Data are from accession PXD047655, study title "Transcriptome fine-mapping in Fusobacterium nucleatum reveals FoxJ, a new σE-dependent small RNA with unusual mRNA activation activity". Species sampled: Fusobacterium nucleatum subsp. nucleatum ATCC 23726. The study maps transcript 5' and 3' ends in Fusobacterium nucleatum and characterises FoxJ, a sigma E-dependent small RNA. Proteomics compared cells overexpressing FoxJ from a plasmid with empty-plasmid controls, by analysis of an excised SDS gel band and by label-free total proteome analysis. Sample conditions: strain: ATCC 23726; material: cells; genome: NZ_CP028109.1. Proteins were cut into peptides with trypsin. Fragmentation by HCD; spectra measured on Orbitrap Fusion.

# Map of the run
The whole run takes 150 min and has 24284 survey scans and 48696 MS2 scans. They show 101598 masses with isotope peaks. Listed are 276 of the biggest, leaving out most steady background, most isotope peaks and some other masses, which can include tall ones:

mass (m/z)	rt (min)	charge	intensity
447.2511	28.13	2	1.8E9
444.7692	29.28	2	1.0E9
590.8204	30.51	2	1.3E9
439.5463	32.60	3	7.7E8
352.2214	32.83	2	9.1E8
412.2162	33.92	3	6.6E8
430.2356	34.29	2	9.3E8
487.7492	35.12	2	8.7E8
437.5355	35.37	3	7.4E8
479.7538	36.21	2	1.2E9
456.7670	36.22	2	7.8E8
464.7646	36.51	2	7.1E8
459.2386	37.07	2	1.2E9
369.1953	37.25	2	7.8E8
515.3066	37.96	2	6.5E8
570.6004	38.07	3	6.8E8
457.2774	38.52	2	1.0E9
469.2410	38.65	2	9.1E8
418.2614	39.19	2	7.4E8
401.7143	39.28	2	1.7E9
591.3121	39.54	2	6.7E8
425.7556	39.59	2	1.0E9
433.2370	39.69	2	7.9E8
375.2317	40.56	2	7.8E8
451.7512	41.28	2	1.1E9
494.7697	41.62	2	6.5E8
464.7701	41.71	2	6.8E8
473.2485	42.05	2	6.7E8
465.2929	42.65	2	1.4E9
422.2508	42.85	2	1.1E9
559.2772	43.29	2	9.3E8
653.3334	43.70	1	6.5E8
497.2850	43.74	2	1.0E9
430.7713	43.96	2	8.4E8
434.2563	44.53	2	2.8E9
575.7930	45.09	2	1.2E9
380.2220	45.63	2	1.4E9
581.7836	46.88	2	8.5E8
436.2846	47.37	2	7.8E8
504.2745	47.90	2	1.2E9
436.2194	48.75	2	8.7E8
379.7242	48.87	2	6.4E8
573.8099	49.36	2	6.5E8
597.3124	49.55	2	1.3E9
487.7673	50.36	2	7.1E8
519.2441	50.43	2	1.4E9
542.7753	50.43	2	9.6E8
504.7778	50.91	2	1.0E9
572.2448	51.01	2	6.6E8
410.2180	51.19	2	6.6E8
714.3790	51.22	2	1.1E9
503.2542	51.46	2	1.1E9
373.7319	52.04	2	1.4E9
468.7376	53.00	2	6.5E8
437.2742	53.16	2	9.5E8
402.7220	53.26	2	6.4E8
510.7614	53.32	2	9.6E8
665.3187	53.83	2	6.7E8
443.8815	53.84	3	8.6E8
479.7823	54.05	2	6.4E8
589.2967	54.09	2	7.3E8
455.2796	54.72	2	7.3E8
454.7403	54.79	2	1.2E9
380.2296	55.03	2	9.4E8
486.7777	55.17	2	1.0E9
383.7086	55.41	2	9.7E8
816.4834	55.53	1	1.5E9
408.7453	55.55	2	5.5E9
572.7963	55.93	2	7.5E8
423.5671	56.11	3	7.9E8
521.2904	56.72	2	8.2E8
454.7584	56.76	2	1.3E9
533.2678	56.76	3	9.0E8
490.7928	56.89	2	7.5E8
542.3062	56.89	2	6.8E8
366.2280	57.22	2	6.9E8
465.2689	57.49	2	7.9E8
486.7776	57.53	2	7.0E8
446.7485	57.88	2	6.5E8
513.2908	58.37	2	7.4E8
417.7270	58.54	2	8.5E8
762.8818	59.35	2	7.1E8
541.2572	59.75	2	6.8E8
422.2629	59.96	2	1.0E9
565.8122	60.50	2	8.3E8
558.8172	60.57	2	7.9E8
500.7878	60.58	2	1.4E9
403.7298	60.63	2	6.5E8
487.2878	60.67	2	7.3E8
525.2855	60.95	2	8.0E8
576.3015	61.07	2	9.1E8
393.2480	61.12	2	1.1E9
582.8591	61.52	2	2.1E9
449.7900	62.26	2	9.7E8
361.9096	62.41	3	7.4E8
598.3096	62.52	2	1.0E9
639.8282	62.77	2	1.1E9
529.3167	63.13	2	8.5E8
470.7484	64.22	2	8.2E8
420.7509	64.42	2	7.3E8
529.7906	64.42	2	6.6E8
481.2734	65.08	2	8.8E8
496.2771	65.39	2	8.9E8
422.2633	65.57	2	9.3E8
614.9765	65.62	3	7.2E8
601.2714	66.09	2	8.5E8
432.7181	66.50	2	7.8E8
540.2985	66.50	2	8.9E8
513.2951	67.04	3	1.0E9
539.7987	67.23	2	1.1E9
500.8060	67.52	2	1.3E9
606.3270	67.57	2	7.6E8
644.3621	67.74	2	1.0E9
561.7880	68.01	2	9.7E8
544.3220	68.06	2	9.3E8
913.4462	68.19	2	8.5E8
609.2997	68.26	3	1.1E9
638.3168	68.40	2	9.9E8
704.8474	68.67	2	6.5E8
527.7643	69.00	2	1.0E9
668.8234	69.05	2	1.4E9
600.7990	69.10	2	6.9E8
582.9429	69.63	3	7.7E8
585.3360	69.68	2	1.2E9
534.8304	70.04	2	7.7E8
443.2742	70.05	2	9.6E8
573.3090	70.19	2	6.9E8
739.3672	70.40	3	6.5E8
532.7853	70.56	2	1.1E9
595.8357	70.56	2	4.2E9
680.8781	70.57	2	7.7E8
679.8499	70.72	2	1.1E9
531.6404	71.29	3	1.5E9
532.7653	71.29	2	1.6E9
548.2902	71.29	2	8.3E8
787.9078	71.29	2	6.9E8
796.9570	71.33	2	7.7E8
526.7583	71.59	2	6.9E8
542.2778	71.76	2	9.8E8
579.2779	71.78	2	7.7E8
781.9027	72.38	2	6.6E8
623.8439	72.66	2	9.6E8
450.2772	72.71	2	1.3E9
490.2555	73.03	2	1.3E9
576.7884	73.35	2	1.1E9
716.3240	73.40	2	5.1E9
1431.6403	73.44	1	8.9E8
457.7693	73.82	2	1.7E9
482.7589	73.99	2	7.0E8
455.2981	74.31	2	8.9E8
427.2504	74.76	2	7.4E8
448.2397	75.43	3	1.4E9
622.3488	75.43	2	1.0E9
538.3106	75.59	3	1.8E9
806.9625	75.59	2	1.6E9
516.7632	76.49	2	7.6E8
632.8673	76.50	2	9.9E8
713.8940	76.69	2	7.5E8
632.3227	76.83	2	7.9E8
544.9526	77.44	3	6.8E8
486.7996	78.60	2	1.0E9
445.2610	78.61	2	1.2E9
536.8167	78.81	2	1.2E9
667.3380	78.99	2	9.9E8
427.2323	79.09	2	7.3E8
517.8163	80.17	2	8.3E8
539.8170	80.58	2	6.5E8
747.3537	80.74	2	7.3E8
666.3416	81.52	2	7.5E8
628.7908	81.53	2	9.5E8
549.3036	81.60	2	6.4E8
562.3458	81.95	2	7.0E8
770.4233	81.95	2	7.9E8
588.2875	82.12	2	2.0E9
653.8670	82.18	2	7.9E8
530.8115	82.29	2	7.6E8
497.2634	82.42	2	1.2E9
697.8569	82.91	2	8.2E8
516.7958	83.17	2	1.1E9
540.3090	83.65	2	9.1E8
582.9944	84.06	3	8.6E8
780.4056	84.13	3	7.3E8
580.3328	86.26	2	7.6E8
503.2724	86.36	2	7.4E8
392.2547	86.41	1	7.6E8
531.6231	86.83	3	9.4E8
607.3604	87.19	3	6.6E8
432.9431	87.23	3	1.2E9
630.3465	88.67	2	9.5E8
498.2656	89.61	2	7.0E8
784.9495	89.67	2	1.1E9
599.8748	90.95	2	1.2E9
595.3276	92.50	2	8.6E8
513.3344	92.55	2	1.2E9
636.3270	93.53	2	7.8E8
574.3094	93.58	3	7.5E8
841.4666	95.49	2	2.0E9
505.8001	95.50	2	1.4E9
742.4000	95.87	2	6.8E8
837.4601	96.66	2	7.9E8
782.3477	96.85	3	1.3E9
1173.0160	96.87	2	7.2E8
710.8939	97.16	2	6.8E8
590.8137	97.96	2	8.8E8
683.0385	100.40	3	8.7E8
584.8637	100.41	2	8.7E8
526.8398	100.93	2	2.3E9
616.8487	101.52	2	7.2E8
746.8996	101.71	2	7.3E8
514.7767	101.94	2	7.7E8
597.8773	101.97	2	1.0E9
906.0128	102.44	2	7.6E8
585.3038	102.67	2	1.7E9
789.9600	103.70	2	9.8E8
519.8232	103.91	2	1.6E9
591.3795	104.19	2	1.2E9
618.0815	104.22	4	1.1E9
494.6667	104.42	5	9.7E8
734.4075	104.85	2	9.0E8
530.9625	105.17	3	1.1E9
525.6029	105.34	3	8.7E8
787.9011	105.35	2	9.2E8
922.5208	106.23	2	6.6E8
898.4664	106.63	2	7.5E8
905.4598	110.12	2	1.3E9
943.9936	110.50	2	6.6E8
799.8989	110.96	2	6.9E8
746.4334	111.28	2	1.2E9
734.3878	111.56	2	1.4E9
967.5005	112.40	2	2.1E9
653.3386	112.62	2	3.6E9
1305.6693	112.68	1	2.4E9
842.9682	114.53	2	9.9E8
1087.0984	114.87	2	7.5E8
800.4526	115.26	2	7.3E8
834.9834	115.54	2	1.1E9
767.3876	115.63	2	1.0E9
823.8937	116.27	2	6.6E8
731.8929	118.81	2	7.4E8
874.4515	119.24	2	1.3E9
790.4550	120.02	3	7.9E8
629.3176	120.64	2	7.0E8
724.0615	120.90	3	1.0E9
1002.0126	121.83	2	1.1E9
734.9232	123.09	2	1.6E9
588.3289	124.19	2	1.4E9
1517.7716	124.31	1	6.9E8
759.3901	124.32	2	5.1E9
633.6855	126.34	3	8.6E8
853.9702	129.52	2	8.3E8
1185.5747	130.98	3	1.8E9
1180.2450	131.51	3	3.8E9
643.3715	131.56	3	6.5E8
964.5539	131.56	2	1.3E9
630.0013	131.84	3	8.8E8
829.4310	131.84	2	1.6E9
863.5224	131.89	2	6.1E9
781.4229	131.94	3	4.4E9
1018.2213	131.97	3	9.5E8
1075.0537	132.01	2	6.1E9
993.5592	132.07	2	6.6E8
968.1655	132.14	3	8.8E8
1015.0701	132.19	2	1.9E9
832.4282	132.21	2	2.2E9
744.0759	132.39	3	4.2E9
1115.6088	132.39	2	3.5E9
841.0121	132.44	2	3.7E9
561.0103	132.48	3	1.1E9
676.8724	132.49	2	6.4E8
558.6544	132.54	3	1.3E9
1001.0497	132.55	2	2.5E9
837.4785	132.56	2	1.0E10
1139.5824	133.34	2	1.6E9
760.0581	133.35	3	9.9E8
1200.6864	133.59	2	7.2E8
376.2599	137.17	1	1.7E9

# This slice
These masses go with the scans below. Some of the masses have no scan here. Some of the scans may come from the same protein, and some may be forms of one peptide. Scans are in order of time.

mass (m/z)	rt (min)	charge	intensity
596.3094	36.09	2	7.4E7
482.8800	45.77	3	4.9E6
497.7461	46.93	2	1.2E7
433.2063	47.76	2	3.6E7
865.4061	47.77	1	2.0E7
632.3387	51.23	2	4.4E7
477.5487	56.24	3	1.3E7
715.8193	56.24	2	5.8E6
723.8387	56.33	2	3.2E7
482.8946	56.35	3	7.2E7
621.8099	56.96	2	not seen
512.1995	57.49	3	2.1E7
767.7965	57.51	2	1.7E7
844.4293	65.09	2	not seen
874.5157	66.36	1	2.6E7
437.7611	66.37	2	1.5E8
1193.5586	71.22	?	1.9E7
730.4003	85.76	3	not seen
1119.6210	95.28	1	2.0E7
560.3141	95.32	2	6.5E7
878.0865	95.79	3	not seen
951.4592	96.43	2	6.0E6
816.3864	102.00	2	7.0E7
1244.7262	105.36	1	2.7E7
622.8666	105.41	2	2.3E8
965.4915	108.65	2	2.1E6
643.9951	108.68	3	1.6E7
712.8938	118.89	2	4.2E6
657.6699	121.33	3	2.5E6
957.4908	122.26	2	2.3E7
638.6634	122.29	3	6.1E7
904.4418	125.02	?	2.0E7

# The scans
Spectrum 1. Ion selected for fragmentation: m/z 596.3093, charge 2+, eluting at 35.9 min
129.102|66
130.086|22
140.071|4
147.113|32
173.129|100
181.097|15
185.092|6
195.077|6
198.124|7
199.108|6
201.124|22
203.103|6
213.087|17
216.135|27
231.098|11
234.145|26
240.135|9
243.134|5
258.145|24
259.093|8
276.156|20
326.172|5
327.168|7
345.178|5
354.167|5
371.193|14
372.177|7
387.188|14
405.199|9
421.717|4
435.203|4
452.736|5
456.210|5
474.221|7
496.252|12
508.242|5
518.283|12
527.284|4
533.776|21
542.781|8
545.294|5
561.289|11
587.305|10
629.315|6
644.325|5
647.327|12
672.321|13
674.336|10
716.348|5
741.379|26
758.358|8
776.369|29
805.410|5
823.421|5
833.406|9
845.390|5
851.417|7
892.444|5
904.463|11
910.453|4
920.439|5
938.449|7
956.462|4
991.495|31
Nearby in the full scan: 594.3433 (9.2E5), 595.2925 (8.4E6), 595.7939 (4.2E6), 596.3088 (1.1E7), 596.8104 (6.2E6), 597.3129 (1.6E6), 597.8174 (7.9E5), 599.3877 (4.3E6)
Fragment ions: 147.113: y(1) | 276.156: y(2) | 405.199: y(3) | 518.283: y(4) | 647.327: y(5) | 776.369: y(6) | 904.463: y(7) | 452.736: y(7)^2+ | 991.495: y(8) | 496.252: y(8)^2+ | 201.124: b(2) | 545.294: b(5) | 674.336: b(6) | 129.102: y(1)-18 | 130.086: y(1)-17 | 258.145: y(2)-18 | 387.188: y(3)-18 | 629.315: y(5)-18 | 758.358: y(6)-18 | 527.284: b(5)-18 | 173.129: a(2) | 587.305: p-18^2+ | 198.124: internal-SK-18 | 216.135: internal-SK | 231.098: internal-EE-28 | 243.134: internal-EI | 259.093: internal-EE | 327.168: internal-SKE-18 | 345.178: internal-SKE | 354.167: internal-EEI-18 | 372.177: internal-EEI | 474.221: internal-SKEE
Leading candidate: SLSKEEIEEK, probability 0.99

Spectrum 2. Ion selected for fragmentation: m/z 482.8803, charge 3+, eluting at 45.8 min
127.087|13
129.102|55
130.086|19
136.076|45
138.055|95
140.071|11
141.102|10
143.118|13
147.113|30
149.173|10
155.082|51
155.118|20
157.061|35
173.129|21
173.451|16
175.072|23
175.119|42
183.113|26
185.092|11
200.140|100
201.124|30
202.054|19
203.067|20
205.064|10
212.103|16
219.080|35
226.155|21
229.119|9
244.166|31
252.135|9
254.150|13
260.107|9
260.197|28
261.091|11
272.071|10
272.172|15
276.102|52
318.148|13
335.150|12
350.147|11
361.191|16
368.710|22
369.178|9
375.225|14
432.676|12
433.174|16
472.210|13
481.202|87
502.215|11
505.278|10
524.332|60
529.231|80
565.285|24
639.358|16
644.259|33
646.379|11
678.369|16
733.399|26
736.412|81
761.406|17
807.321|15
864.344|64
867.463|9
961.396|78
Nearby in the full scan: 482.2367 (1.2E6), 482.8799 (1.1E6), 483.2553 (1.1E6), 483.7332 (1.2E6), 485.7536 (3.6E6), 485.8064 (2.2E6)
Fragment ions: 175.119: y(1) | 335.150: y(2) | 472.210: y(3) | 529.231: y(4) | 644.259: y(5) | 807.321: y(6) | 864.344: y(7) | 432.676: y(7)^2+ | 961.396: y(8) | 481.202: y(8)^2+ | 219.080: b(2) | 276.102: b(3) | 155.082: b(2)-64 | 212.103: b(3)-64 | 565.285: b(6)-18 | 252.135: internal-PPG | 318.148: internal-M[Oxidation]GL | 433.174: internal-PGYD | 136.076: imm(Y)
Leading candidate: AM[Oxidation]GLPPGYDGHC[Carbamidomethyl]R, probability 0.99

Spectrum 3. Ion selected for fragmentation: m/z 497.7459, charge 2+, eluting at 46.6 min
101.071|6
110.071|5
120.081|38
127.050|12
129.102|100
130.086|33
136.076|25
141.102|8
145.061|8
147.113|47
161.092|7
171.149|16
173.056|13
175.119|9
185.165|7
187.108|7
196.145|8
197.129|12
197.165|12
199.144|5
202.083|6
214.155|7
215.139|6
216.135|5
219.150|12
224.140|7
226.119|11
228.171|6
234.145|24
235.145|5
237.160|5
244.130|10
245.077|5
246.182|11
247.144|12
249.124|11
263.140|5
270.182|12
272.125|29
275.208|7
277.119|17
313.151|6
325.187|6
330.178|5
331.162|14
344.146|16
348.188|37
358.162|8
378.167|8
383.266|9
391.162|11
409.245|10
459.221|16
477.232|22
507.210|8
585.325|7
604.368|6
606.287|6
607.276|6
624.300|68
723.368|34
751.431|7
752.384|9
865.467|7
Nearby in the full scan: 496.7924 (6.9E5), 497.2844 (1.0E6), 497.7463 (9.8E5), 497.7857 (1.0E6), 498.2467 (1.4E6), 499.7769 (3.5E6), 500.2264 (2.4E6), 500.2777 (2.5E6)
Fragment ions: 147.113: y(1) | 234.145: y(2) | 348.188: y(3) | 477.232: y(4) | 624.300: y(5) | 723.368: y(6) | 173.056: b(2) | 272.125: b(3) | 129.102: y(1)-18 | 130.086: y(1)-17 | 216.135: y(2)-18 | 330.178: y(3)-18 | 331.162: y(3)-17 | 459.221: y(4)-18 | 606.287: y(5)-18 | 607.276: y(5)-17 | 145.061: a(2) | 244.130: a(3) | 171.149: internal-VV-28 | 199.144: internal-VV | 202.083: internal-NS | 219.150: internal-VF-28 | 247.144: internal-VF | 249.124: internal-FE-28 | 277.119: internal-FE | 391.162: internal-FEN | 120.081: imm(F)
Leading candidate: GDVVFENSK, probability 0.99
Looks chimeric with: KIEDVYVK (2+, m/z 497.28): 246.182: y(2) | 409.245: y(3) | 585.325: b(5) | 752.384: y(6) | 865.467: y(7)

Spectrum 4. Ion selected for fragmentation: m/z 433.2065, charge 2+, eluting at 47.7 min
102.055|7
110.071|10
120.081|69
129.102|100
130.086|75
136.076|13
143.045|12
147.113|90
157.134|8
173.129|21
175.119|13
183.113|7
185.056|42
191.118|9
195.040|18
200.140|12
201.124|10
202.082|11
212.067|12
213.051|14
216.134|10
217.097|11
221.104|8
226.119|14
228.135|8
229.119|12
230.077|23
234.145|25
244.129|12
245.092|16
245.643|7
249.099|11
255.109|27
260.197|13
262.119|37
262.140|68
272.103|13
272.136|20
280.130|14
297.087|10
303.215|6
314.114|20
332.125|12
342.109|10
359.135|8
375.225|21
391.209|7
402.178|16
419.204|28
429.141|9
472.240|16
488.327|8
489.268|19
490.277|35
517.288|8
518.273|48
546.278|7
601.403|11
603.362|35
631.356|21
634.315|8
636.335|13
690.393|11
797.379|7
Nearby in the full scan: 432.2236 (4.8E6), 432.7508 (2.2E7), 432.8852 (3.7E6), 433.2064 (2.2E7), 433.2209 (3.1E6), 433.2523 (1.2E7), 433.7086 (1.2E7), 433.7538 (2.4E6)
Fragment ions: 147.113: y(1) | 262.140: y(2) | 375.225: y(3) | 489.268: y(4) | 636.335: y(5) | 230.077: b(2) | 129.102: y(1)-18 | 130.086: y(1)-17 | 244.129: y(2)-18 | 472.240: y(4)-17 | 212.067: b(2)-18 | 213.051: b(2)-17 | 359.135: b(3)-18 | 202.082: a(2) | 120.081: imm(F)
Leading candidate: DNFNIDK, probability 0.99

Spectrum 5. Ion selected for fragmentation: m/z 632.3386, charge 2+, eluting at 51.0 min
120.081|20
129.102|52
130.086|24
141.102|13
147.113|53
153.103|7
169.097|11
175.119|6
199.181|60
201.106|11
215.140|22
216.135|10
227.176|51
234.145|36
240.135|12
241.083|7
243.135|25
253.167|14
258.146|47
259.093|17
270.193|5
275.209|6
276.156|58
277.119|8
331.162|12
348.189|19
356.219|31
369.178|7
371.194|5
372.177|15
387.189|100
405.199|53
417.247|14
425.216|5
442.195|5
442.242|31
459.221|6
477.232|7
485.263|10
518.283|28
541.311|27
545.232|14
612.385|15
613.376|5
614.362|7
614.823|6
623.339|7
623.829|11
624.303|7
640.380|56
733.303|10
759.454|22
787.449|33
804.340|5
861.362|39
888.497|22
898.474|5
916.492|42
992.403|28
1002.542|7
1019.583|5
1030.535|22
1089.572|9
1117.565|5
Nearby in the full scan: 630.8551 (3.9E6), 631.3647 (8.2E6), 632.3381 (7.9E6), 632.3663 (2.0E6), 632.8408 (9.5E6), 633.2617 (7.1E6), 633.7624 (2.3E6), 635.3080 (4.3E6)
Relative to scan 3, this peptide measures about 269.19 Da heavier. Recurring here: that scan's y(1), y(2), y(3), y(4) and y(5). Moved by the same mass: scan 3's b(2) to 442.242 (b(4) here), b(3) to 541.311 (b(5) here).
Fragment ions: 147.113: y(1) | 234.145: y(2) | 348.189: y(3) | 477.232: y(4) | 624.303: y(5) | 270.193: b(2) | 442.242: b(4) | 541.311: b(5) | 640.380: b(6) | 787.449: b(7) | 916.492: b(8) | 1030.535: b(9) | 1117.565: b(10) | 129.102: y(1)-18 | 130.086: y(1)-17 | 216.135: y(2)-18 | 331.162: y(3)-17 | 459.221: y(4)-18 | 253.167: b(2)-17 | 425.216: b(4)-17 | 898.474: b(8)-18 | 612.385: a(6) | 759.454: a(7) | 888.497: a(8) | 1002.542: a(9) | 1089.572: a(10) | 623.339: p-18^2+ | 623.829: p-17^2+ | 371.194: internal-GDVV | 120.081: imm(F)
Leading candidate: LRGDVVFENSK, probability 0.99

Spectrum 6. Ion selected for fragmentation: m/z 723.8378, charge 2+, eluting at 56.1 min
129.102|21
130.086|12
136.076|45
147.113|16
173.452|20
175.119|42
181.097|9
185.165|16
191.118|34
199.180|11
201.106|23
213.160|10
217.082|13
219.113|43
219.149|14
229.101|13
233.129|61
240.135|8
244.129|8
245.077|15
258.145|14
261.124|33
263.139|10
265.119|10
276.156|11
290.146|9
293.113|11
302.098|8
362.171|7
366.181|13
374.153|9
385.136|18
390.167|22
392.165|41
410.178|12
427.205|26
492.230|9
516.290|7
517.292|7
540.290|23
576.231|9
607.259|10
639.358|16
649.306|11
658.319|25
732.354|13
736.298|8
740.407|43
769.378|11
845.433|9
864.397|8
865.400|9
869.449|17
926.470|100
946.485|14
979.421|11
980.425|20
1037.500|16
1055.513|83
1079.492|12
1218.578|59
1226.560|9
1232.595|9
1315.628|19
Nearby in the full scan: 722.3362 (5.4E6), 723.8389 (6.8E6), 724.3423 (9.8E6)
Fragment ions: 175.119: y(1) | 290.146: y(2) | 427.205: y(3) | 540.290: y(4) | 639.358: y(5) | 740.407: y(6) | 869.449: y(7) | 926.470: y(8) | 1055.513: y(9) | 1218.578: y(10) | 1315.628: y(11) | 658.319: y(11)^2+ | 229.101: b(2) | 392.165: b(3) | 410.178: y(3)-17 | 1037.500: y(9)-18 | 374.153: b(3)-18 | 201.106: a(2) | 185.165: internal-VI-28 | 213.160: internal-VI | 233.129: internal-PY-28 | 261.124: internal-PY | 265.119: internal-YE-28 | 293.113: internal-YE | 390.167: internal-PYE | 576.231: internal-PYEGE | 136.076: imm(Y)
Leading candidate: MPYEGETVIHDR, probability 0.99

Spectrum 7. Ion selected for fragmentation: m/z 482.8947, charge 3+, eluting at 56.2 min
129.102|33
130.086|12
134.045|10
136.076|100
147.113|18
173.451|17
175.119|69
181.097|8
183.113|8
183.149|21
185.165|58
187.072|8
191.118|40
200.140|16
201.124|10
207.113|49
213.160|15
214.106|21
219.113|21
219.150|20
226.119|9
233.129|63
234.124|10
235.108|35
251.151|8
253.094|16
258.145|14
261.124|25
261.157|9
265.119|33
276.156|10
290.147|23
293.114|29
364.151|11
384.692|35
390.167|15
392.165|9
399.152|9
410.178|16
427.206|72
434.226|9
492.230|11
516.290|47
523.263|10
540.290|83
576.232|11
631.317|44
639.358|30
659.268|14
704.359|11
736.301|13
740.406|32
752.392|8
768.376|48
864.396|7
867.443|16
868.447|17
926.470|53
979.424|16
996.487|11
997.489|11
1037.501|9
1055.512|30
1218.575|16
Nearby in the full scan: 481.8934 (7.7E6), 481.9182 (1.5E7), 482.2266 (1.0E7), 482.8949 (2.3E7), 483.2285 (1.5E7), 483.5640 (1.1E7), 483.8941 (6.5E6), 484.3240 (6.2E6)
The same neutral mass as scan 6, in a different charge state and at about the same time. Recurring here: that scan's y(2), y(3), y(4), y(5), y(6), y(8), y(9) and y(10).
Fragment ions: 175.119: y(1) | 290.147: y(2) | 427.206: y(3) | 214.106: y(3)^2+ | 540.290: y(4) | 639.358: y(5) | 740.406: y(6) | 926.470: y(8) | 1055.512: y(9) | 1218.575: y(10) | 392.165: b(3) | 410.178: y(3)-17 | 523.263: y(4)-17 | 1037.501: y(9)-18 | 390.167: internal-PYE | 576.232: internal-PYEGE | 136.076: imm(Y)
Leading candidate: MPYEGETVIHDR, probability 0.99
Looks chimeric with: IVAYEVHDNGIGR (3+, m/z 481.58): 213.160: b(2) | 516.290: y(5) | 631.317: y(6) | 768.376: y(7) | 867.443: y(8) | 996.487: y(9)

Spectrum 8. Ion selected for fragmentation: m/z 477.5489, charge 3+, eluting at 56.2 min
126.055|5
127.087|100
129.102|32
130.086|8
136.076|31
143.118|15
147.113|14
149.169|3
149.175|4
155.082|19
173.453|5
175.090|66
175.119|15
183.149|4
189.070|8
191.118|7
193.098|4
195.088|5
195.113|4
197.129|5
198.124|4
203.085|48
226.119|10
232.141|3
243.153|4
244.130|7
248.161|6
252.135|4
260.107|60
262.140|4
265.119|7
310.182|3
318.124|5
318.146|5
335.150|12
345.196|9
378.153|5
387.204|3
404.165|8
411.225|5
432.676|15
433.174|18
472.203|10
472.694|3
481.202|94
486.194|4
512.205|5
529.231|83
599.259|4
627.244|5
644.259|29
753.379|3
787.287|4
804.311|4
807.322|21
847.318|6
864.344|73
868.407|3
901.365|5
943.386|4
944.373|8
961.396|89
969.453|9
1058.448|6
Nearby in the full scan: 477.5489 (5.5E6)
Against scan 2, the neutral mass is about 15.99 Da lighter. The peaks in common include that scan's y(2), y(4), y(5), y(6), y(7), y(7)^2+, y(8) and y(8)^2+. Shifted by that mass: that scan's b(2) to 203.085, b(3) to 260.107.
Fragment ions: 175.119: y(1) | 335.150: y(2) | 529.231: y(4) | 265.119: y(4)^2+ | 644.259: y(5) | 807.322: y(6) | 404.165: y(6)^2+ | 864.344: y(7) | 432.676: y(7)^2+ | 961.396: y(8) | 481.202: y(8)^2+ | 1058.448: y(9) | 203.085: b(2) | 260.107: b(3) | 318.124: y(2)-17 | 512.205: y(4)-17 | 847.318: y(7)-17 | 943.386: y(8)-18 | 944.373: y(8)-17 | 472.694: y(8)-17^2+ | 175.090: a(2) | 127.087: internal-PG-28 | 155.082: internal-PG | 189.070: internal-MG | 195.088: internal-GH | 195.113: internal-PP | 252.135: internal-PPG | 318.146: internal-PGY | 433.174: internal-PGYD | 136.076: imm(Y)
Leading candidate: AMGLPPGYDGHC[Carbamidomethyl]R, probability 0.99

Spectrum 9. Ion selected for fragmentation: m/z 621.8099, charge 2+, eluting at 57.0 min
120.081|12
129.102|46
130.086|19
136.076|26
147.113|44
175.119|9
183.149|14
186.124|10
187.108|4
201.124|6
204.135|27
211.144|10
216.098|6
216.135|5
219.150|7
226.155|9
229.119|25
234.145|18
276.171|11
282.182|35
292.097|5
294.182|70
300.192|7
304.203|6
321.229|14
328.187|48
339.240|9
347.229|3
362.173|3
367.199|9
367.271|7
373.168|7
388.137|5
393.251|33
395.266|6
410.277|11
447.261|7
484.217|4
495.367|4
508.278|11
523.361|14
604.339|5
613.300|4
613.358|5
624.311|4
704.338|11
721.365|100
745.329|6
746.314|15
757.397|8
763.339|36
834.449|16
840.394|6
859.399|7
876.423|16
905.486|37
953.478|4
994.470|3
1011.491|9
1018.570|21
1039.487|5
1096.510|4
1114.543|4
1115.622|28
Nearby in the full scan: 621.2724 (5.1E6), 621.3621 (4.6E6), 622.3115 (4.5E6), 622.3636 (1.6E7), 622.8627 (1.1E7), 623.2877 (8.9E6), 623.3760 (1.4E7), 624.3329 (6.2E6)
Fragment ions: 147.113: y(1) | 204.135: y(2) | 367.199: y(3) | 216.098: b(2) | 763.339: b(6) | 876.423: b(7) | 1039.487: b(8) | 1096.510: b(9) | 129.102: y(1)-18 | 130.086: y(1)-17 | 186.124: y(2)-18 | 187.108: y(2)-17 | 484.217: b(4)-17 | 745.329: b(6)-18 | 746.314: b(6)-17 | 373.168: b(6)-18^2+ | 859.399: b(7)-17 | 1011.491: a(8) | 613.300: p-17^2+ | 120.081: imm(F) | 136.076: imm(Y)
Leading candidate: QSERFDLYGK, probability 0.99
Looks chimeric with: KPIAIPGTYQR (2+, m/z 622.36): 175.119: y(1) | 226.155: b(2) | 339.240: b(3) | 410.277: b(4) | 523.361: b(5) | 624.311: y(5) | 721.365: y(6) | 834.449: y(7) | 905.486: y(8) | 1018.570: y(9) | 1115.622: y(10)

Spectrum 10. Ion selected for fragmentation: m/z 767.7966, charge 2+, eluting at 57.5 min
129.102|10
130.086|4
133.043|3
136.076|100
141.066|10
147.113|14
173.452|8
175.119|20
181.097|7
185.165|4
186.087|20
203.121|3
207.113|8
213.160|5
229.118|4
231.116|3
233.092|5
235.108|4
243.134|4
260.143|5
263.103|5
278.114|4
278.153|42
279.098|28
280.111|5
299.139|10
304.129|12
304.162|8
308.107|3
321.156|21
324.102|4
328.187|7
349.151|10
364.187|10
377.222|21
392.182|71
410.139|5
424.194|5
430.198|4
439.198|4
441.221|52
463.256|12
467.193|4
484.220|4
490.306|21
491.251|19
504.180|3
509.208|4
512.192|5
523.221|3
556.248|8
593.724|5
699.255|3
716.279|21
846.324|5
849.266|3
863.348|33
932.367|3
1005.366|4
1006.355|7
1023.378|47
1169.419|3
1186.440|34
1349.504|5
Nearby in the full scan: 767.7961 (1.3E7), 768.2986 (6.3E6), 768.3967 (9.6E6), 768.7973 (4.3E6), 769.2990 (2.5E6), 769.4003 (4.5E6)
Fragment ions: 175.119: y(1) | 304.162: y(2) | 441.221: y(3) | 556.248: y(4) | 716.279: y(5) | 863.348: y(6) | 1023.378: y(7) | 512.192: y(7)^2+ | 1186.440: y(8) | 593.724: y(8)^2+ | 1349.504: y(9) | 186.087: b(3) | 349.151: b(4) | 424.194: y(3)-17 | 699.255: y(5)-17 | 846.324: y(6)-17 | 1005.366: y(7)-18 | 1006.355: y(7)-17 | 1169.419: y(8)-17 | 321.156: a(4) | 207.113: internal-AY-28 | 235.108: internal-AY | 280.111: internal-C[Carbamidomethyl]F-28 | 308.107: internal-C[Carbamidomethyl]F | 324.102: internal-YC[Carbamidomethyl] | 133.043: imm(C(cam)) | 136.076: imm(Y)
Leading candidate: GGAYYC[Carbamidomethyl]FC[Carbamidomethyl]DHER, probability 0.99

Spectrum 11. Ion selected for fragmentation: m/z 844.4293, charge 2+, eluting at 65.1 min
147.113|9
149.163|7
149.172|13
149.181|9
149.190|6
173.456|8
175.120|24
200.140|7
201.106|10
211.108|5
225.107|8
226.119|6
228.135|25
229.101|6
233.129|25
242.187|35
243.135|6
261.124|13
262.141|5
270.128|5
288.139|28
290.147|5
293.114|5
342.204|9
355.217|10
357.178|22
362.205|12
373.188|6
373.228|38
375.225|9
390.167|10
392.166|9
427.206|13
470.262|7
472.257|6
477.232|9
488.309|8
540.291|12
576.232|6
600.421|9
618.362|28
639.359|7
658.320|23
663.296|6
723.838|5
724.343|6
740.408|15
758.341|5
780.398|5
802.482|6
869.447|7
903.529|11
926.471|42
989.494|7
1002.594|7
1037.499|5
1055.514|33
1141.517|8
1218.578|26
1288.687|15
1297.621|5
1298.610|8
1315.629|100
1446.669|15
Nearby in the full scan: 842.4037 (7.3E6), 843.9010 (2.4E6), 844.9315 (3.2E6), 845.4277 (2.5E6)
Relative to scan 7, this peptide measures about 241.18 Da heavier. Shared peaks include that scan's y(2), y(3), y(4), y(5), y(6), y(8), y(9) and y(10).
Fragment ions: 175.120: y(1) | 290.147: y(2) | 427.206: y(3) | 540.291: y(4) | 639.359: y(5) | 740.408: y(6) | 869.447: y(7) | 926.471: y(8) | 1055.514: y(9) | 1218.578: y(10) | 1315.629: y(11) | 658.320: y(11)^2+ | 1446.669: y(12) | 723.838: y(12)^2+ | 242.187: b(2) | 373.228: b(3) | 1037.499: y(9)-18 | 1297.621: y(11)-18 | 1298.610: y(11)-17 | 355.217: b(3)-18 | 201.106: internal-MP-28 | 229.101: internal-MP | 233.129: internal-PY-28 | 261.124: internal-PY | 293.114: internal-YE | 390.167: internal-PYE | 392.166: internal-MPY | 576.232: internal-PYEGE | 724.343: y(12)^2+ M+1
Leading candidate: LKMPYEGETVIHDR, probability 0.99

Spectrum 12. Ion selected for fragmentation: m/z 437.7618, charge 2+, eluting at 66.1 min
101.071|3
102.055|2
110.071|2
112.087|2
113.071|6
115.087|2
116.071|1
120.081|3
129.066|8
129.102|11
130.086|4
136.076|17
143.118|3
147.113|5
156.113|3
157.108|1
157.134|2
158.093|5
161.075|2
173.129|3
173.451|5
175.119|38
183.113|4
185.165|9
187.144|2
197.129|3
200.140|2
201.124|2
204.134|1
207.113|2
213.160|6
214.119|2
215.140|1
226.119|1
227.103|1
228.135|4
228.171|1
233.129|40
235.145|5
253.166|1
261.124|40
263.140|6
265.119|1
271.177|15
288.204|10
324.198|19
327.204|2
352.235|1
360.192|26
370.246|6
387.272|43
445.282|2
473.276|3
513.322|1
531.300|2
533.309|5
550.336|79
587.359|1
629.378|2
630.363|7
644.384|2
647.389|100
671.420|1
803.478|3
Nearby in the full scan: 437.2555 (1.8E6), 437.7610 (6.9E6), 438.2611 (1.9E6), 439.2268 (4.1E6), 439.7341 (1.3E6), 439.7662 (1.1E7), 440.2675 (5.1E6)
Fragment ions: 175.119: y(1) | 288.204: y(2) | 387.272: y(3) | 550.336: y(4) | 647.389: y(5) | 324.198: y(5)^2+ | 803.478: y(7) | 129.066: b(2) | 228.135: b(3) | 157.108: y(1)-18 | 158.093: y(1)-17 | 271.177: y(2)-17 | 370.246: y(3)-17 | 533.309: y(4)-17 | 630.363: y(5)-17 | 101.071: a(2) | 200.140: a(3) | 185.165: internal-VI-28 | 197.129: internal-VP | 213.160: internal-VI | 233.129: internal-PY-28 | 235.145: internal-YV-28 | 261.124: internal-PY | 263.140: internal-YV | 360.192: internal-VPY | 473.276: internal-PYVI | 112.087: imm(R-17) | 136.076: imm(Y)
Leading candidate: AGVPYVIR, probability 0.99

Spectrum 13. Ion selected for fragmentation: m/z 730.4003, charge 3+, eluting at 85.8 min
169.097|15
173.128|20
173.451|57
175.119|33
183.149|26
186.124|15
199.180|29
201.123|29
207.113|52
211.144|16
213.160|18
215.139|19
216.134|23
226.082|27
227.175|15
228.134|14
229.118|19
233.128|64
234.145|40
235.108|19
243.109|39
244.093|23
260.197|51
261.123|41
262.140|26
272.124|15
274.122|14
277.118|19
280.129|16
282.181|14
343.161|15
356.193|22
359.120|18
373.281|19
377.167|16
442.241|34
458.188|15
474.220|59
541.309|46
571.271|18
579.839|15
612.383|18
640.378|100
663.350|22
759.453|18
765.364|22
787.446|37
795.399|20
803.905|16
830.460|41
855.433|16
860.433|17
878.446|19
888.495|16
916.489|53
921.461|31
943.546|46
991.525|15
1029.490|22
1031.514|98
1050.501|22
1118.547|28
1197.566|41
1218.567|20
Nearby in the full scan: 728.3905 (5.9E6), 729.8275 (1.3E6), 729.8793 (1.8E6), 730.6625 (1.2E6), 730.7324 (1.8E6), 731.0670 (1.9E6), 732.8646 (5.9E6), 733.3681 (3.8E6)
Against scan 5, this peptide measures about 925.52 Da heavier. Shared peaks include scan 5's b(4), b(5), b(6), b(7) and b(8).
Fragment ions: 260.197: y(2) | 373.281: y(3) | 830.460: y(7) | 943.546: y(8) | 579.839: y(10)^2+ | 442.241: b(4) | 541.309: b(5) | 640.378: b(6) | 787.446: b(7) | 916.489: b(8) | 1031.514: b(9) | 1118.547: b(10) | 795.399: b(14)^2+ | 612.383: a(6) | 759.453: a(7) | 888.495: a(8) | 272.124: internal-GDV | 343.161: internal-DQV | 359.120: internal-DDQ | 458.188: internal-DDQV
Leading candidate: LRGDVVFEN[Deamidated]SKIDDQVLLK, probability 0.99

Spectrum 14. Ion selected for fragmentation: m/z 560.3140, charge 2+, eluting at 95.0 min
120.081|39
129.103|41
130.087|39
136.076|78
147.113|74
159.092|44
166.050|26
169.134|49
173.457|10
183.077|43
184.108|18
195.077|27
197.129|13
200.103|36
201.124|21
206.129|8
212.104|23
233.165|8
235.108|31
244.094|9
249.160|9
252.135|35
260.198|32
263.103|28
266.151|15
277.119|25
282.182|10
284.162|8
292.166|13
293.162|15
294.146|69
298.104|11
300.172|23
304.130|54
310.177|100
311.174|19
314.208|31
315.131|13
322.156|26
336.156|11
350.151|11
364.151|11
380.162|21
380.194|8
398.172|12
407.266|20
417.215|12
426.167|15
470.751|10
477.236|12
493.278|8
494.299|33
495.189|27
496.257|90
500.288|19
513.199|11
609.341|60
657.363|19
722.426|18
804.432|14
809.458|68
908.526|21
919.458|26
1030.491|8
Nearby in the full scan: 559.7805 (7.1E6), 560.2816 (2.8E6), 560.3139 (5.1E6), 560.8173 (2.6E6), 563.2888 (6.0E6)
Fragment ions: 147.113: y(1) | 310.177: y(2) | 496.257: y(3) | 609.341: y(4) | 722.426: y(5) | 809.458: y(6) | 908.526: y(7) | 212.104: b(2) | 311.174: b(3) | 129.103: y(1)-18 | 130.087: y(1)-17 | 292.166: y(2)-18 | 195.077: b(2)-17 | 293.162: b(3)-18 | 294.146: b(3)-17 | 380.194: b(4)-18 | 493.278: b(5)-18 | 184.108: a(2) | 169.134: internal-PV-28 | 197.129: internal-PV | 201.124: internal-SL | 266.151: internal-PVS-18 | 284.162: internal-PVS | 300.172: internal-IW | 314.208: internal-SLI | 322.156: internal-WY-28 | 350.151: internal-WY | 500.288: internal-SLIW | 136.076: imm(Y) | 159.092: imm(W)
Leading candidate: NPVSLIWYK, probability 0.99
Looks chimeric with: AQDFYSFLK (2+, m/z 559.78): 200.103: b(2) | 260.198: y(2) | 315.131: b(3) | 407.266: y(3) | 494.299: y(4) | 657.363: y(5) | 804.432: y(6) | 919.458: y(7)

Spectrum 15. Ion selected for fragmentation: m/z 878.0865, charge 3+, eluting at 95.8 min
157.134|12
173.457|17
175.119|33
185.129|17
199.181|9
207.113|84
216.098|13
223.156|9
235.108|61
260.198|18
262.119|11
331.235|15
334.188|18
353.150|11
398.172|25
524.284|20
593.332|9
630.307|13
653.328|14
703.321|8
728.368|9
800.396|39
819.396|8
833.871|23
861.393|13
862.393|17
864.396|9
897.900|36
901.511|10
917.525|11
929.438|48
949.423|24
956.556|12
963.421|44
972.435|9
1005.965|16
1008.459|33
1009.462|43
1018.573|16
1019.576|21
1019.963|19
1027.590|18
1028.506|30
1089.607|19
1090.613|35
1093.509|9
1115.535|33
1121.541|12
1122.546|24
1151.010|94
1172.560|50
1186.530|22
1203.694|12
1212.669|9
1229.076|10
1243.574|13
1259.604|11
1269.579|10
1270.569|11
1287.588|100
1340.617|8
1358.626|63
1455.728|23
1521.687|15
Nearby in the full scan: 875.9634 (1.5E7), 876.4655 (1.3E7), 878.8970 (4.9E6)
Fragment ions: 260.198: y(2) | 331.235: y(3) | 593.332: y(5) | 833.871: b(14)^2+ | 897.900: b(15)^2+ | 963.421: b(16)^2+ | 1019.963: b(17)^2+ | 1151.010: b(19)^2+ | 1186.530: b(20)^2+
Leading candidate: IEDTDRNRYTEGSEQMIFDALK via the M+1 peak, probability 0.90

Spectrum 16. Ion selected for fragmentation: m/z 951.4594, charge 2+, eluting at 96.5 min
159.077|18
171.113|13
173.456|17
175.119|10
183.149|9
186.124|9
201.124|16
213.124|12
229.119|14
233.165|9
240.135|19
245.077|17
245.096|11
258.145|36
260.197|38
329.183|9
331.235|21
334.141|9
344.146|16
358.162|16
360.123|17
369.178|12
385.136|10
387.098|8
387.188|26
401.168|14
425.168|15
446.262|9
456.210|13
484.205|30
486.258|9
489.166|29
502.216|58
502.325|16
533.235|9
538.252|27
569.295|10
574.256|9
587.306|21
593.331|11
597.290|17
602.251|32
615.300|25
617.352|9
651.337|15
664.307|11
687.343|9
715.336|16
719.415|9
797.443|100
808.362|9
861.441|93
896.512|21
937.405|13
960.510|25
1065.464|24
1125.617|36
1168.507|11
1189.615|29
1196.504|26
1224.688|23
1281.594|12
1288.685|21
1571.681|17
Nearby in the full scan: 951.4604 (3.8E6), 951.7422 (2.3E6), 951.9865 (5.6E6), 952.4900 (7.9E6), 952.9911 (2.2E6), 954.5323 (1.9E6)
Fragment ions: 260.197: y(2) | 331.235: y(3) | 446.262: y(4) | 593.331: y(5) | 664.307: b(5) | 808.362: b(7) | 937.405: b(8) | 1065.464: b(9) | 533.235: b(9)^2+ | 1196.504: b(10) | 1571.681: b(13) | 1168.507: a(10)
Leading candidate: NRYTEGSEQMIFDALK, probability 0.90

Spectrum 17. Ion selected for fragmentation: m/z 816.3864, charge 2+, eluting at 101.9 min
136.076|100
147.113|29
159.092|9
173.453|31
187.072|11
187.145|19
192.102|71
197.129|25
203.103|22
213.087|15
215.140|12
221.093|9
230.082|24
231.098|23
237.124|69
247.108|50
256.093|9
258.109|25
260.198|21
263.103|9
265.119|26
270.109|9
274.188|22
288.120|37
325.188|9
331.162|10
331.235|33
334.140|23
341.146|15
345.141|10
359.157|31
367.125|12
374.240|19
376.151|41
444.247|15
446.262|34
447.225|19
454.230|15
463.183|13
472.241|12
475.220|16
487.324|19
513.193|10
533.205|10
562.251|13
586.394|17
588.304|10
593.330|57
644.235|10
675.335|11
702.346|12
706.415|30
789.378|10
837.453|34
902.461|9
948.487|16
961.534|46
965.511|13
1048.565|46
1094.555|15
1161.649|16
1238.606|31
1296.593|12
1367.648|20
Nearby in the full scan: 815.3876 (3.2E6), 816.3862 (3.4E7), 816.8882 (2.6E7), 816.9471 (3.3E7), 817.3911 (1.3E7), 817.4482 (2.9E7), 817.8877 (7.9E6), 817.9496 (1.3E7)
Compared with scan 16, this peptide measures about 270.15 Da lighter. Recurring here: scan 16's y(2), y(3), y(4) and y(5).
Fragment ions: 147.113: y(1) | 260.198: y(2) | 331.235: y(3) | 446.262: y(4) | 593.330: y(5) | 706.415: y(6) | 837.453: y(7) | 965.511: y(8) | 1094.555: y(9) | 1238.606: y(11) | 1367.648: y(12) | 265.119: b(2) | 948.487: y(8)-17 | 247.108: b(2)-18 | 376.151: b(3)-18 | 237.124: a(2) | 187.072: internal-EG | 203.103: internal-TE-28 | 213.087: internal-TE-18 | 231.098: internal-TE | 258.109: internal-EQ | 263.103: internal-FD | 270.109: internal-TEG-18 | 288.120: internal-TEG | 334.140: internal-FDA | 345.141: internal-SEQ | 447.225: internal-IFDA | 136.076: imm(Y)
Leading candidate: YTEGSEQMIFDALK, probability 0.99
Looks chimeric with: ITEGAISPYDVLNIK (2+, m/z 816.95): 215.140: b(2) | 374.240: y(3) | 472.241: b(5) | 487.324: y(4) | 586.394: y(5) | 961.534: y(8) | 1048.565: y(9) | 1161.649: y(10)

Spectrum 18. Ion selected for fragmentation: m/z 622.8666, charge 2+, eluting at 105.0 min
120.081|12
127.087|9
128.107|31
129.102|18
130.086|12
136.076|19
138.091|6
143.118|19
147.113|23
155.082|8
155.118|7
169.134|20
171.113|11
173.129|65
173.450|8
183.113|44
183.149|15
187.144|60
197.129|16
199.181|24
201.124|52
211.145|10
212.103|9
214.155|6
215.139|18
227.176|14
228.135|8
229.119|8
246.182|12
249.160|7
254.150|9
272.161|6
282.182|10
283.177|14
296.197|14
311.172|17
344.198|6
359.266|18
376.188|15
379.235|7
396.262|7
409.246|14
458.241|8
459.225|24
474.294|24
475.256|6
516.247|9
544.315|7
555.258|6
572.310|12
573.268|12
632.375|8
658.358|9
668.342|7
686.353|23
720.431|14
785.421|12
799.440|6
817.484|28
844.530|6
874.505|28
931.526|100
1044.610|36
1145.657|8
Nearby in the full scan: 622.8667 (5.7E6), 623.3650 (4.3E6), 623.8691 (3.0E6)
Fragment ions: 147.113: y(1) | 246.182: y(2) | 359.266: y(3) | 474.294: y(4) | 720.431: y(6) | 817.484: y(7) | 409.246: y(7)^2+ | 874.505: y(8) | 931.526: y(9) | 1044.610: y(10) | 1145.657: y(11) | 201.124: b(2) | 129.102: y(1)-18 | 130.086: y(1)-17 | 183.113: b(2)-18 | 296.197: b(3)-18 | 173.129: a(2) | 127.087: internal-GP-28 | 143.118: internal-LG-28 | 155.082: internal-GP | 169.134: internal-PV-28 | 171.113: internal-LG | 187.144: internal-TL-28 | 197.129: internal-PV | 212.103: internal-GGP | 215.139: internal-TL | 228.135: internal-LGG | 229.119: internal-DL | 254.150: internal-GPV | 272.161: internal-TLG | 311.172: internal-GGPV | 344.198: internal-PVF | 376.188: internal-FDL | 459.225: internal-PVFD | 475.256: internal-VFDL | 572.310: internal-PVFDL | 120.081: imm(F)
Leading candidate: VTLGGPVFDLVK, probability 0.99

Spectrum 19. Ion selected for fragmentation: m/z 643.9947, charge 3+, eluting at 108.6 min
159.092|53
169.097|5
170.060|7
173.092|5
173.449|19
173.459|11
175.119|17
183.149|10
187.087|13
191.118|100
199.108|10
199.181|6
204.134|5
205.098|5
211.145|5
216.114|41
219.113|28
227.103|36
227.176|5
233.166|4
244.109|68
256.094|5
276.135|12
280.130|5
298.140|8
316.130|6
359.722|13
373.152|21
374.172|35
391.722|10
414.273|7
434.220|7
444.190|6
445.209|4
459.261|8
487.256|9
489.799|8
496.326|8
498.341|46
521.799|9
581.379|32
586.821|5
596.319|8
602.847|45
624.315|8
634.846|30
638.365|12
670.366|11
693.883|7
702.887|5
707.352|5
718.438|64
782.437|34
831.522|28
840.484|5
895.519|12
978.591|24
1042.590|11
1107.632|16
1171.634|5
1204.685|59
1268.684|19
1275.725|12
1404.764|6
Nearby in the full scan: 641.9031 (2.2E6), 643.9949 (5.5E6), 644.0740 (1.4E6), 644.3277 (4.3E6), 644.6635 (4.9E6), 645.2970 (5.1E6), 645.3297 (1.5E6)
Fragment ions: 175.119: y(1) | 498.341: y(4) | 782.437: y(6) | 391.722: y(6)^2+ | 895.519: y(7) | 1042.590: y(8) | 521.799: y(8)^2+ | 1171.634: y(9) | 1268.684: y(10) | 634.846: y(10)^2+ | 670.366: y(11)^2+ | 219.113: b(2) | 276.135: b(3) | 581.379: y(5)-64 | 718.438: y(6)-64 | 359.722: y(6)-64^2+ | 831.522: y(7)-64 | 978.591: y(8)-64 | 489.799: y(8)-64^2+ | 1107.632: y(9)-64 | 1204.685: y(10)-64 | 602.847: y(10)-64^2+ | 1275.725: y(11)-64 | 638.365: y(11)-64^2+ | 1404.764: y(12)-64 | 191.118: a(2) | 280.130: internal-EAP-18 | 298.140: internal-EAP | 373.152: internal-GWE | 374.172: internal-PEF | 444.190: internal-GWEA | 445.209: internal-APEF | 487.256: internal-PEFI | 624.315: internal-PEFIH | 159.092: imm(W)
Leading candidate: AFGWEAPEFIHM[Oxidation]PLLR, probability 0.99

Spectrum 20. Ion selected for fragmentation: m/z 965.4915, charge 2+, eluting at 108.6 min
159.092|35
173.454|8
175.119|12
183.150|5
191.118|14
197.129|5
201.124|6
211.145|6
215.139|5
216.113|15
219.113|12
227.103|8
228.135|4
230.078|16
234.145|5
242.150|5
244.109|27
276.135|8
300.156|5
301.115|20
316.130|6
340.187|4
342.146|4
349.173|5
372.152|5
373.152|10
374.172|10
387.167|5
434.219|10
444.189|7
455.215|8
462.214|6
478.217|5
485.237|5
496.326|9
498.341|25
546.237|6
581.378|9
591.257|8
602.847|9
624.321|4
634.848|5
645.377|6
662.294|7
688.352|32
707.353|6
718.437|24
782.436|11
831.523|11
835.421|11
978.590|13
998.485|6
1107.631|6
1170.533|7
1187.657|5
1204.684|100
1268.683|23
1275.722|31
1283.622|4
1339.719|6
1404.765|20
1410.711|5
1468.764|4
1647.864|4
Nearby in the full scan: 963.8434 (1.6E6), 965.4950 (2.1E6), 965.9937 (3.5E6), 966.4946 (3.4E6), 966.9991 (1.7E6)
The same neutral mass as scan 19, in a different charge state and at about the same time. The peaks in common include scan 19's b(2), b(3), y(1), y(4), y(6), y(10) and y(10)^2+.
Fragment ions: 175.119: y(1) | 498.341: y(4) | 645.377: y(5) | 782.436: y(6) | 1268.683: y(10) | 634.848: y(10)^2+ | 1339.719: y(11) | 1468.764: y(12) | 219.113: b(2) | 276.135: b(3) | 462.214: b(4) | 591.257: b(5) | 662.294: b(6) | 581.378: y(5)-64 | 718.437: y(6)-64 | 831.523: y(7)-64 | 978.590: y(8)-64 | 1107.631: y(9)-64 | 1204.684: y(10)-64 | 602.847: y(10)-64^2+ | 1275.722: y(11)-64 | 1404.765: y(12)-64 | 1647.864: y(14)-64 | 191.118: a(2) | 434.219: a(4) | 373.152: internal-GWE | 374.172: internal-PEF | 387.167: internal-WEA | 444.189: internal-GWEA | 159.092: imm(W)
Leading candidate: AFGWEAPEFIHM[Oxidation]PLLR, probability 0.99

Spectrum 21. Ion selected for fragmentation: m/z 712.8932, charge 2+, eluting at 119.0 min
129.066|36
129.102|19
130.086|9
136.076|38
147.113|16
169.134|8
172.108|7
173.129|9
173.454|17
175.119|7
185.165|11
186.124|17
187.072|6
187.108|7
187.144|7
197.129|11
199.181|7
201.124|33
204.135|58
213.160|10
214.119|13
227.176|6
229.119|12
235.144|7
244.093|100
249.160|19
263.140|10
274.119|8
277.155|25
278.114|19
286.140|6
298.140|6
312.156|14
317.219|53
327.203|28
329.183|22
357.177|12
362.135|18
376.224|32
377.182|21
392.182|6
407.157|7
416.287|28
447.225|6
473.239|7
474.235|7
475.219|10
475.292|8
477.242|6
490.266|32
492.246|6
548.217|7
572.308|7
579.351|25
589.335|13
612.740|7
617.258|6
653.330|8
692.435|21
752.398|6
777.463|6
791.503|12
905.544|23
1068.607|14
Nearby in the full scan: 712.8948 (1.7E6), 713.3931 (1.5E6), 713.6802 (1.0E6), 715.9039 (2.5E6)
Fragment ions: 147.113: y(1) | 204.135: y(2) | 317.219: y(3) | 416.287: y(4) | 579.351: y(5) | 692.435: y(6) | 791.503: y(7) | 905.544: y(8) | 1068.607: y(9) | 129.066: b(2) | 244.093: b(3) | 357.177: b(4) | 129.102: y(1)-18 | 130.086: y(1)-17 | 186.124: y(2)-18 | 187.108: y(2)-17 | 617.258: b(6)-17 | 329.183: a(4) | 185.165: internal-VL-28 | 187.072: internal-AD | 201.124: internal-DL-28 | 213.160: internal-VL | 214.119: internal-NV | 229.119: internal-DL | 235.144: internal-YV-28 | 249.160: internal-LY-28 | 263.140: internal-YV | 277.155: internal-LY | 278.114: internal-YN | 327.203: internal-NVL | 376.224: internal-VLY | 377.182: internal-YNV | 392.182: internal-DLY | 475.292: internal-VLYV | 490.266: internal-LYNV | 136.076: imm(Y)
Leading candidate: GADLYNVLYVIGK, probability 0.99

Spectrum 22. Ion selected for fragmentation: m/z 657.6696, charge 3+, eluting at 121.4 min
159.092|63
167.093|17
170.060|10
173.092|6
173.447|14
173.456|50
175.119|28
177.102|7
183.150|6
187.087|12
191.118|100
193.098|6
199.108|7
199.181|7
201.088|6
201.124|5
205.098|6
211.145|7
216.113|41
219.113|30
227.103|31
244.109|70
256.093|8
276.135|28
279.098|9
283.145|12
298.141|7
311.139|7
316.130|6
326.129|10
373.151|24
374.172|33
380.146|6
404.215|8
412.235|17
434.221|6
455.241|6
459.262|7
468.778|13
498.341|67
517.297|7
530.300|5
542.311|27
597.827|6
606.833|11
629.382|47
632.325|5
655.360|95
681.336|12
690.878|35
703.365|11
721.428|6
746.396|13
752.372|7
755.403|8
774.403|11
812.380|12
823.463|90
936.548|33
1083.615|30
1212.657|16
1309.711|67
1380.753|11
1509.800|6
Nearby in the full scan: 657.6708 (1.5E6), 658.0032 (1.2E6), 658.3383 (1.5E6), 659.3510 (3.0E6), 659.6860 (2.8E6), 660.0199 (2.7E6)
Compared with scan 20, the neutral mass is about 41.02 Da heavier. The peaks in common include that scan's b(2), b(3), y(1) and y(4). Moved by the same mass, divided by the ion's charge: scan 20's y(6) to 823.463, y(10) to 1309.711, y(10)^2+ to 655.360, y(11) to 1380.753, y(12) to 1509.800.
Fragment ions: 175.119: y(1) | 498.341: y(4) | 629.382: y(5) | 823.463: y(6) | 412.235: y(6)^2+ | 936.548: y(7) | 468.778: y(7)^2+ | 1083.615: y(8) | 542.311: y(8)^2+ | 1212.657: y(9) | 606.833: y(9)^2+ | 1309.711: y(10) | 655.360: y(10)^2+ | 1380.753: y(11) | 690.878: y(11)^2+ | 1509.800: y(12) | 755.403: y(12)^2+ | 219.113: b(2) | 276.135: b(3) | 597.827: y(9)-18^2+ | 746.396: y(12)-18^2+ | 191.118: a(2) | 173.092: internal-EA-28 | 177.102: internal-FG-28 | 183.150: internal-PL-28 | 199.108: internal-PE-28 | 201.088: internal-EA | 205.098: internal-FG | 211.145: internal-PL | 216.113: internal-GW-28 | 227.103: internal-PE | 244.109: internal-GW | 298.141: internal-EAP | 316.130: internal-WE | 326.129: internal-H[Carbamidomethyl]M | 373.151: internal-GWE | 374.172: internal-PEF | 455.241: internal-FIH[Carbamidomethyl] | 681.336: internal-PEFIH[Carbamidomethyl] | 812.380: internal-PEFIH[Carbamidomethyl]M | 159.092: imm(W)
Leading candidate: AFGWEAPEFIH[Carbamidomethyl]MPLLR, probability 0.90

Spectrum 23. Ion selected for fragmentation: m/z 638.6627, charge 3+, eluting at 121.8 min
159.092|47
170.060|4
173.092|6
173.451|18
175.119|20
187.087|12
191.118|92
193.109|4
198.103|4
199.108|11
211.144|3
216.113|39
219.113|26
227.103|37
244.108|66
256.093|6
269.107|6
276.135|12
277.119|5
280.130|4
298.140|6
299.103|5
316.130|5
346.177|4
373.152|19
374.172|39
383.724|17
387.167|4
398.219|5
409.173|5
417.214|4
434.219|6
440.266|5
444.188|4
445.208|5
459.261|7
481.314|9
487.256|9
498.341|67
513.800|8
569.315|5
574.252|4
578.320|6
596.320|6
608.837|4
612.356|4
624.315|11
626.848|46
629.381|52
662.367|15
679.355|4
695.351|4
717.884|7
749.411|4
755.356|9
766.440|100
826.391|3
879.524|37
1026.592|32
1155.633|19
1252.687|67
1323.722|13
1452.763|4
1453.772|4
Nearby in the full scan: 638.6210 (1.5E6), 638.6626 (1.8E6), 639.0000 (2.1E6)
Relative to scan 22, the neutral mass is about 57.02 Da lighter. Recurring here: that scan's b(2), b(3), y(1), y(4) and y(5). Shifted by that mass, divided by the ion's charge: scan 22's y(6) to 766.440, y(6)^2+ to 383.724, y(7) to 879.524, y(7)^2+ to 440.266, y(8) to 1026.592.
Fragment ions: 175.119: y(1) | 498.341: y(4) | 629.381: y(5) | 766.440: y(6) | 383.724: y(6)^2+ | 879.524: y(7) | 440.266: y(7)^2+ | 1026.592: y(8) | 513.800: y(8)^2+ | 1155.633: y(9) | 578.320: y(9)^2+ | 1252.687: y(10) | 626.848: y(10)^2+ | 1323.722: y(11) | 662.367: y(11)^2+ | 1452.763: y(12) | 219.113: b(2) | 276.135: b(3) | 481.314: y(4)-17 | 612.356: y(5)-17 | 749.411: y(6)-17 | 569.315: y(9)-18^2+ | 717.884: y(12)-18^2+ | 191.118: a(2) | 199.108: internal-PE-28 | 211.144: internal-PL | 216.113: internal-GW-28 | 227.103: internal-PE | 244.108: internal-GW | 269.107: internal-HM | 277.119: internal-EF | 280.130: internal-EAP-18 | 298.140: internal-EAP | 316.130: internal-WE | 373.152: internal-GWE | 374.172: internal-PEF | 387.167: internal-WEA | 398.219: internal-FIH | 444.188: internal-GWEA | 445.208: internal-APEF | 487.256: internal-PEFI | 624.315: internal-PEFIH | 755.356: internal-PEFIHM | 159.092: imm(W) | 1453.772: y(12) M+1
Leading candidate: AFGWEAPEFIHMPLLR, probability 0.99

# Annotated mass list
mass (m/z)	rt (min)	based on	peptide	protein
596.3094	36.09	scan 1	SLSKEEIEEK	gltX
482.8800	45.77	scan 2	AM[Oxidation]GLPPGYDGHC[Carbamidomethyl]R	gltX
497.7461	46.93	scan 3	GDVVFENSK	gltX
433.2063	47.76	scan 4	DNFNIDK	gltX
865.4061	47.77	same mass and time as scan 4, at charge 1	DNFNIDK	gltX
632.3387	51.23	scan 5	LRGDVVFENSK	gltX
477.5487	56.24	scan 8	AMGLPPGYDGHC[Carbamidomethyl]R	gltX
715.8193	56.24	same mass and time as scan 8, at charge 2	AMGLPPGYDGHC[Carbamidomethyl]R	gltX
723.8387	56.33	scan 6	MPYEGETVIHDR	gltX
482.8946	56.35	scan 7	MPYEGETVIHDR	gltX
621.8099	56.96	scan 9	QSERFDLYGK	gltX
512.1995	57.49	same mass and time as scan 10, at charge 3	GGAYYC[Carbamidomethyl]FC[Carbamidomethyl]DHER	gltX
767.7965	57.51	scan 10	GGAYYC[Carbamidomethyl]FC[Carbamidomethyl]DHER	gltX
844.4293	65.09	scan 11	LKMPYEGETVIHDR	gltX
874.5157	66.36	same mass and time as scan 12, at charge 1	AGVPYVIR	gltX
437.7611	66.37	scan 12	AGVPYVIR	gltX
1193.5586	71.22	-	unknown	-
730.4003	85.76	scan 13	LRGDVVFEN[Deamidated]SKIDDQVLLK	gltX
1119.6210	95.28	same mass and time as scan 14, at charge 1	NPVSLIWYK	gltX
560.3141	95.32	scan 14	NPVSLIWYK	gltX
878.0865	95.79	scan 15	IEDTDRNRYTEGSEQMIFDALK via the M+1 peak	gltX
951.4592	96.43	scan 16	NRYTEGSEQMIFDALK	gltX
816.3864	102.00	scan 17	YTEGSEQMIFDALK	gltX
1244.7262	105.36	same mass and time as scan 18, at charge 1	VTLGGPVFDLVK	gltX
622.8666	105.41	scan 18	VTLGGPVFDLVK	gltX
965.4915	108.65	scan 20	AFGWEAPEFIHM[Oxidation]PLLR	gltX
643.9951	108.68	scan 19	AFGWEAPEFIHM[Oxidation]PLLR	gltX
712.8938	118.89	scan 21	GADLYNVLYVIGK	a variant or close relative of gltX
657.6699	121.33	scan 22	AFGWEAPEFIH[Carbamidomethyl]MPLLR	gltX
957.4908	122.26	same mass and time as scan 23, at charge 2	AFGWEAPEFIHMPLLR	gltX
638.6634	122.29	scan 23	AFGWEAPEFIHMPLLR	gltX
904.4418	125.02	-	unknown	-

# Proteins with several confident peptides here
- Scans 1, 2, 3, 4, 5, 6, 7, 8, 9, 10, 11, 12, 13, 14, 15, 16, 17, 18, 19, 20, 21, 22 and 23: 18 peptides of Glutamate--tRNA ligase (gltX, Q8RDZ8) or of its close relatives.